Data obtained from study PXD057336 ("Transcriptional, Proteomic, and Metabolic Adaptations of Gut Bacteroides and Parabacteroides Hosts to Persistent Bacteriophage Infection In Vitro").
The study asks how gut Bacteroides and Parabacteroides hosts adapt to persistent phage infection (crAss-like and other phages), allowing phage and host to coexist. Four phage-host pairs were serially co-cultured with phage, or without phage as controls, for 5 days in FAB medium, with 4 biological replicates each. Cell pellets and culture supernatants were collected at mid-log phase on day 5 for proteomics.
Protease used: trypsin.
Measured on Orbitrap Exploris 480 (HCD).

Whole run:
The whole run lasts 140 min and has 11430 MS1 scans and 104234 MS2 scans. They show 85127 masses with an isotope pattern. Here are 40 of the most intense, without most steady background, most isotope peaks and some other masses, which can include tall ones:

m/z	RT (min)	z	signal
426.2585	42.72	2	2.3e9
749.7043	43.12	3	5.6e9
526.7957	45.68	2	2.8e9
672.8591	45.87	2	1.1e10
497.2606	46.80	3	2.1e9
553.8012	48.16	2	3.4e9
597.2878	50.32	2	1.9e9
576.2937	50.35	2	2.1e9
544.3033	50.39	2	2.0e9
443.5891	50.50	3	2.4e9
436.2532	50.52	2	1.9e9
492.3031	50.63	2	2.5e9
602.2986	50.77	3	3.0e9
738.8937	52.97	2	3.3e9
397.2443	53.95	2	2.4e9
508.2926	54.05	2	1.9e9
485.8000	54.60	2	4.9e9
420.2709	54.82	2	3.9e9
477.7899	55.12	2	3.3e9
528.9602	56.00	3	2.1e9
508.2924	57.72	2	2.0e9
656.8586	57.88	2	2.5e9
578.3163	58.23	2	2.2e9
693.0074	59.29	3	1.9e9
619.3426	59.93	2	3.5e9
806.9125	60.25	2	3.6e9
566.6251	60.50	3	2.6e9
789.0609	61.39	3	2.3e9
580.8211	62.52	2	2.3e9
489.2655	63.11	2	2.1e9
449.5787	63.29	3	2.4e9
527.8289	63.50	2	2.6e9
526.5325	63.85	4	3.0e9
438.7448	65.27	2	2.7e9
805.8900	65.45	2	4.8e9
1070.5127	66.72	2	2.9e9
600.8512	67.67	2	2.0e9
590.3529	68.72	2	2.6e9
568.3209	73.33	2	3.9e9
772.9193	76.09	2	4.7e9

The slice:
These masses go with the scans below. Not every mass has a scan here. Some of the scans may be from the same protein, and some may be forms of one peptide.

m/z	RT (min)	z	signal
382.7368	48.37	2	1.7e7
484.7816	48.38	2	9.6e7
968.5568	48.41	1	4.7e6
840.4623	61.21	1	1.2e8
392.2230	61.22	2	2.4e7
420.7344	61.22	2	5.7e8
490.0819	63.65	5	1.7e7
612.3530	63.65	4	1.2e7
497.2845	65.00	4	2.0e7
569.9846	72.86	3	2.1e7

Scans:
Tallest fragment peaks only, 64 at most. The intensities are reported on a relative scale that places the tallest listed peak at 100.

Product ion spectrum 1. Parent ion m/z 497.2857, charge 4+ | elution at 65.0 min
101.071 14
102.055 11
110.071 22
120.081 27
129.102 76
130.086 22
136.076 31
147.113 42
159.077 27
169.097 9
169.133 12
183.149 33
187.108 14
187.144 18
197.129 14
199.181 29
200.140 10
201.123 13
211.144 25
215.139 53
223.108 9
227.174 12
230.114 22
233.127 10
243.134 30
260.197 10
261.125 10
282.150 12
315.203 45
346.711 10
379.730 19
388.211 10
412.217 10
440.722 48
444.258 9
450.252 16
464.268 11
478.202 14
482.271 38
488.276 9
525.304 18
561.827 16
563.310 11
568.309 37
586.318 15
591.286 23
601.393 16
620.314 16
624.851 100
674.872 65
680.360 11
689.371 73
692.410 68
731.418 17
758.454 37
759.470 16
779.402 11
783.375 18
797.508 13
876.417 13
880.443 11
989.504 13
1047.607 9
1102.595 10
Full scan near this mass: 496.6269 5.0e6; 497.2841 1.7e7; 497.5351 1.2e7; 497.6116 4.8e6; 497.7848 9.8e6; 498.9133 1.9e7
Identified fragments: y1 +K (147.11) | y3 +PA (315.20) | y7 (758.45) | y7 2+ (379.73) | y10 2+ +HNI (561.83) | y12 2+ +PE (674.87) | y12 3+ (450.25) | y13 2+ +I (731.42) | b4 (412.22) | b5 +I (525.30) | y1-H2O (129.10) | y1-NH3 (130.09) | y2-H2O (200.14) | y2-NH3 (201.12) | internal PAFK (444.26) | internal PEHN (478.20) | internal PEHNI (591.29) | E immonium (102.06) | H immonium (110.07) | F immonium (120.08)
Possible peptides:
  NT(-18.01)TIIIPEHNIPAFKPAK 0.20
  NTT(-18.01)IIIPEHNIPAFKPAK 0.20
  another sequence or form 0.60

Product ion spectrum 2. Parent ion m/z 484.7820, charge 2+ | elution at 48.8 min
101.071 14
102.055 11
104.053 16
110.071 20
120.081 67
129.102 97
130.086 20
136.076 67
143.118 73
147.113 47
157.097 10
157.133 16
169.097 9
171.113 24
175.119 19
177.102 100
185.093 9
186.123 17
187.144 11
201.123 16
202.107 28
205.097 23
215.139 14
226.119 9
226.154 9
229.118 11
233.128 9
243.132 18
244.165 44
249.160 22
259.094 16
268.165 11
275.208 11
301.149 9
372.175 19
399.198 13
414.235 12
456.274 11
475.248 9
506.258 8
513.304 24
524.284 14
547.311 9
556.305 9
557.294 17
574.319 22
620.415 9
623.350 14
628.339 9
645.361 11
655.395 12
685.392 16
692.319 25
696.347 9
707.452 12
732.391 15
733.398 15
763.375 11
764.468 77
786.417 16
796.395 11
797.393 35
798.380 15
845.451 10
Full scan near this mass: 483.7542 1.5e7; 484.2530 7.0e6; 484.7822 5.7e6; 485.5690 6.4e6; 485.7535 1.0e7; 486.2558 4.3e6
Identified fragments: y1 +K (147.11) | y2 +K (275.21) | y5 +FVV (620.42) | y6 +S (707.45) | y7 +G (764.47) | y8 2+ +F (456.27) | b2 +GF (205.10) | y1-H2O (129.10) | y1-NH3 (130.09) | a2 (177.10) | F immonium (120.08)
Possible peptides:
  GFGSFVVKK 0.99
Likely co-fragmented peptide: SPYVVSYR (2+), giving y1 (175.12) | b2 (185.09) | y4 (524.28) | y5 (623.35) | y6 (786.42) | b7 (796.40)

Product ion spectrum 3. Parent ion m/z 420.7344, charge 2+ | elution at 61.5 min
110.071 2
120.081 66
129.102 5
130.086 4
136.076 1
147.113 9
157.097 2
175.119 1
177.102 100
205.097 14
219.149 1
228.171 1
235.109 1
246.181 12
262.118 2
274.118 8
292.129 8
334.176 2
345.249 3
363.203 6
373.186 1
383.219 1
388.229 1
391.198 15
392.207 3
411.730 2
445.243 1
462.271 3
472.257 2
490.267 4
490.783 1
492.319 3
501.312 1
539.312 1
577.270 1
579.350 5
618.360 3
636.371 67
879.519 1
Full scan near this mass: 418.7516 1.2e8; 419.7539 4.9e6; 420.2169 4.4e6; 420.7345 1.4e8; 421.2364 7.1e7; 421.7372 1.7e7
Compared with scan 2, the neutral mass is about 128.10 Da lighter. Recurring here: that scan's b2 and y1. Shifted by that mass: that scan's y5 to 492.32 (y4 here), y6 to 579.35 (y5 here), y7 to 636.37 (y6 here).
Identified fragments: y1 +K (147.11) | y2 +V (246.18) | y3 +V (345.25) | y4 +F (492.32) | y5 +S (579.35) | y6 +G (636.37) | b2 +GF (205.10) | b3 +G (262.12) | y1-H2O (129.10) | y1-NH3 (130.09) | y2-H2O (228.17) | y6-H2O (618.36) | y7-H2O 2+ (383.22) | a2 (177.10) | parent-H2O 2+ (411.73) | internal SF (235.11) | internal FGS-H2O (274.12) | internal FGS (292.13) | internal SFV (334.18) | internal GSFV (391.20) | F immonium (120.08)
Possible peptides:
  GFGSFVVK 0.99

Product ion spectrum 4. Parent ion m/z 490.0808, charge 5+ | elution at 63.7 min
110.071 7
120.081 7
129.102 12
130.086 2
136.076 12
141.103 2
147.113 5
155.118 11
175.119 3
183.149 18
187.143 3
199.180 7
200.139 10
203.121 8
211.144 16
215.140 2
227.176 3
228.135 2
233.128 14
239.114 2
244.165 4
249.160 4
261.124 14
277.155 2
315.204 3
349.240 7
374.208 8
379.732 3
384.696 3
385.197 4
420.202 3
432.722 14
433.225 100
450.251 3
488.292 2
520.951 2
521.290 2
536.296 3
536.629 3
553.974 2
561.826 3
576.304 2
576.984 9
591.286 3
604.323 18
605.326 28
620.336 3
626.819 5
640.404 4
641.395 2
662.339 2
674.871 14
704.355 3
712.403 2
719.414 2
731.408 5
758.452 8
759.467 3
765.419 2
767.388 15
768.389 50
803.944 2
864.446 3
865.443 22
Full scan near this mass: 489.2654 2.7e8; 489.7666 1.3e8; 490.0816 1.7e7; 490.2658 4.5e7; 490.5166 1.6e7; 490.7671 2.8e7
Identified fragments: y1 +K (147.11) | y3 +PA (315.20) | y7 (758.45) | y7 2+ (379.73) | y10 2+ +HNI (561.83) | y12 2+ +PE (674.87) | y12 3+ (450.25) | b2 +NI (228.14) | b13 2+ (731.41) | y1-H2O (129.10) | y1-NH3 (130.09) | a2 (200.14) | H immonium (110.07) | F immonium (120.08)
Possible peptides:
  NISKNTTIIIPEHNIPAFKPAK 0.90
Likely co-fragmented peptide: LPYLANMR (2+), giving y1 (175.12) | b2 (211.14) | b3 (374.21) | y3 (420.20) | y5 (604.32) | y6 (767.39) | y7 (864.45)

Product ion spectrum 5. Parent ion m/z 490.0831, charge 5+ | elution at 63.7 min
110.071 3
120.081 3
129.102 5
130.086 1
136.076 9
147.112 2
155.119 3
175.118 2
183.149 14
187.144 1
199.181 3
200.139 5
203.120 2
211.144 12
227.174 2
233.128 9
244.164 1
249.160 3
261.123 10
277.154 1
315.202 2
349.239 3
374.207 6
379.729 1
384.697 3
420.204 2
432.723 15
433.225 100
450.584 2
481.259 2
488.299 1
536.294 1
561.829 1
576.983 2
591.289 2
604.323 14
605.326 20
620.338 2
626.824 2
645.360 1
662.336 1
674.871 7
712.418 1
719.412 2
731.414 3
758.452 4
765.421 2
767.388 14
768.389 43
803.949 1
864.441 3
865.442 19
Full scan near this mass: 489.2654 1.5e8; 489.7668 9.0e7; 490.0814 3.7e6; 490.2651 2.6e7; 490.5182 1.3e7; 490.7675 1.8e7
Same precursor as scan 4 and at about the same time. The peaks in common include scan 4's b13 2+, y1, y3, y7, y7 2+, y10 2+ and y12 2+.
Identified fragments: y1 +K (147.11) | y3 +PA (315.20) | y7 (758.45) | y7 2+ (379.73) | y10 2+ +HNI (561.83) | y12 2+ +PE (674.87) | b13 2+ (731.41) | y1-H2O (129.10) | y1-NH3 (130.09) | a2 (200.14) | H immonium (110.07) | F immonium (120.08)
Possible peptides:
  NISKNTTIIIPEHNIPAFKPAK 0.90
Likely co-fragmented peptide: LPYLANMR (2+), giving y1 (175.12) | b2 (211.14) | b3 (374.21) | y3 (420.20) | y5 (604.32) | y6 (767.39) | y7 (864.44)

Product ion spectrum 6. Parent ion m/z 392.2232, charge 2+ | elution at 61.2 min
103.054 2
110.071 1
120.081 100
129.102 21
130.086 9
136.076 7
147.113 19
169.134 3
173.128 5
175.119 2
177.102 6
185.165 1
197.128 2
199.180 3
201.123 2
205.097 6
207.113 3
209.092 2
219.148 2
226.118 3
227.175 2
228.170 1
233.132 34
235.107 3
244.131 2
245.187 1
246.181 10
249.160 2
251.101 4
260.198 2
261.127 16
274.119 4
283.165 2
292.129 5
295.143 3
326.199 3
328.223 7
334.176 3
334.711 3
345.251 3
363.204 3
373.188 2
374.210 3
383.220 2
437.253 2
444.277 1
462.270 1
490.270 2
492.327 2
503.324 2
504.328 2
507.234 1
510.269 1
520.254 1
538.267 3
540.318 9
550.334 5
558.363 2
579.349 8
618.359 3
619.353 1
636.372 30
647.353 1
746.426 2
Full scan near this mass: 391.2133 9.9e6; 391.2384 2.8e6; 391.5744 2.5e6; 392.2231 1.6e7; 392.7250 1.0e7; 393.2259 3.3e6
Relative to scan 3, this peptide measures about 57.02 Da lighter. The two peak together, so the shorter may have broken off the longer in the ion source. Recurring here: that scan's y1, y2, y3, y5 and y6. Moved by the same mass: that scan's b3 to 205.10 (b2 here).
Identified fragments: y1 +K (147.11) | y2 +V (246.18) | y3 +V (345.25) | y5 +SF (579.35) | y6 +G (636.37) | b2 +FG (205.10) | b3 +S (292.13) | b5 +FV (538.27) | y1-H2O (129.10) | y1-NH3 (130.09) | y2-H2O (228.17) | y3-NH3 (328.22) | y6-H2O (618.36) | b3-H2O (274.12) | b5-H2O (520.25) | a2 (177.10) | a5 (510.27) | parent-H2O 2+ (383.22) | internal SF-CO (207.11) | internal SF (235.11) | internal SFV (334.18) | F immonium (120.08)
Possible peptides:
  FGSFVVK 0.99

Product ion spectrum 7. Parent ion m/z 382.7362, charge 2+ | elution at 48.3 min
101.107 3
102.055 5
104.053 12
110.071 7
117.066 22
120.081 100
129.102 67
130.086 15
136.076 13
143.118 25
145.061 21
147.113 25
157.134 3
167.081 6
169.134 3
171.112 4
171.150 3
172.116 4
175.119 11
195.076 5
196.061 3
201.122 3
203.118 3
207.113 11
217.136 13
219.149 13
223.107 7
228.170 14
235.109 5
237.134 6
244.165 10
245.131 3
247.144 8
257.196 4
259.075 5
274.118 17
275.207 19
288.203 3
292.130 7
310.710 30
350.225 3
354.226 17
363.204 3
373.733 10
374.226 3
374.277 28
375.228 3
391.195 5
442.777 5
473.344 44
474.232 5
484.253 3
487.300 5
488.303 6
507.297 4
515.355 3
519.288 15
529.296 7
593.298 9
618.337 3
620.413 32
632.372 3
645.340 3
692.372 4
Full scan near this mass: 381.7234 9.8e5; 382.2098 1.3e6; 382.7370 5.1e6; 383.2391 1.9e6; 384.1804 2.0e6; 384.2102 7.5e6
Compared with scan 2, this peptide measures about 204.09 Da lighter. The two peak together, so the shorter may have broken off the longer in the ion source. The peaks in common include scan 2's y1, y2 and y5. Shifted by that mass, divided by the ion's charge: that scan's y8 2+ to 354.23 (y6 2+ here).
Identified fragments: y1 +K (147.11) | y2 +K (275.21) | y3 +V (374.28) | y4 +V (473.34) | y5 +F (620.41) | y5 2+ (310.71) | y6 2+ +S (354.23) | b2 +GS (145.06) | b3 +F (292.13) | b4 +V (391.20) | y1-H2O (129.10) | y1-NH3 (130.09) | y2-H2O (257.20) | b3-H2O (274.12) | a2 (117.07) | a4 (363.20) | parent-H2O 2+ (373.73) | parent-NH3 2+ (374.23) | internal SF-CO (207.11) | internal FV-CO (219.15) | internal VK (228.17) | internal SF (235.11) | internal FV (247.14) | K immonium (101.11) | F immonium (120.08)
Possible peptides:
  GSFVVKK 0.99

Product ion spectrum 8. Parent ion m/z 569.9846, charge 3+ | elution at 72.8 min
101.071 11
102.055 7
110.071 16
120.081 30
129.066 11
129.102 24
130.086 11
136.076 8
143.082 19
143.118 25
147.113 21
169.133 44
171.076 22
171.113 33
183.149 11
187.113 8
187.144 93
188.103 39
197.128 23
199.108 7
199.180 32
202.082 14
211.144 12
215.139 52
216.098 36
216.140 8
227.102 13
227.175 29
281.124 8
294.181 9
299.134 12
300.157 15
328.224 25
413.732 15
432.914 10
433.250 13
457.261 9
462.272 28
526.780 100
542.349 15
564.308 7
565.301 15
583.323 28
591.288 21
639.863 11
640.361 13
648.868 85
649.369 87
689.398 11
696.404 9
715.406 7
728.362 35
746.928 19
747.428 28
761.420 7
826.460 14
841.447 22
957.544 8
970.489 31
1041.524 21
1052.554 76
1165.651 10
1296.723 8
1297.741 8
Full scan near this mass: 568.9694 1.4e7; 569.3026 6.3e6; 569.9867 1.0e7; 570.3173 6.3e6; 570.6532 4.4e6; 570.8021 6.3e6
Identified fragments: y1 +K (147.11) | y2 +F (294.18) | y4 +PA (462.27) | y6 +NI (689.40) | y7 +H (826.46) | y7 2+ (413.73) | y9 +PE (1052.55) | y9 2+ (526.78) | y10 2+ +I (583.32) | y11 2+ +I (639.86) | y12 2+ +I (696.40) | y13 2+ +T (746.93) | b2 +NT (216.10) | y1-H2O (129.10) | y1-NH3 (130.09) | b3-H2O (299.13) | a2 (188.10) | parent-NH3 3+ (564.31) | internal TII (328.22) | internal PEHNI (591.29) | E immonium (102.06) | H immonium (110.07) | F immonium (120.08) | y11 2+ isotope (640.36) | y13 2+ isotope (747.43)
Possible peptides:
  NTTIIIPEHNIPAFK 0.99

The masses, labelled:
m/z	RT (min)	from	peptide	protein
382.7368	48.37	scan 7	GSFVVKK	DNA-binding protein HU (A0A139LSN2)
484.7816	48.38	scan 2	GFGSFVVKK	DNA-binding protein HU (A0A139LSN2)
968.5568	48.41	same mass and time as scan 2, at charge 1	GFGSFVVKK	DNA-binding protein HU (A0A139LSN2)
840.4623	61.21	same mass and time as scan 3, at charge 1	GFGSFVVK	DNA-binding protein HU (A0A139LSN2)
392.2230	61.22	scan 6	FGSFVVK	DNA-binding protein HU (A0A139LSN2)
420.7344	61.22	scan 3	GFGSFVVK	DNA-binding protein HU (A0A139LSN2)
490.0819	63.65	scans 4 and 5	NISKNTTIIIPEHNIPAFKPAK	DNA-binding protein HU (A0A139LSN2)
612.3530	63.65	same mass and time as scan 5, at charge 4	NISKNTTIIIPEHNIPAFKPAK	DNA-binding protein HU (A0A139LSN2)
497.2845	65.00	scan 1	NT(-18.01)TIIIPEHNIPAFKPAK (only a guess)	DNA-binding protein HU (A0A139LSN2), if the peptide is right
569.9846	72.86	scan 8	NTTIIIPEHNIPAFK	DNA-binding protein HU (A0A139LSN2)

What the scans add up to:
- Scans 2, 3, 4, 5, 6, 7 and 8: 6 peptides of DNA-binding protein HU (DW712_02110, A0A139LSN2, Bacteroides intestinalis). These scans cover residues 46-54 and 62-83 of its 91 residues. Scan 1 may belong here too.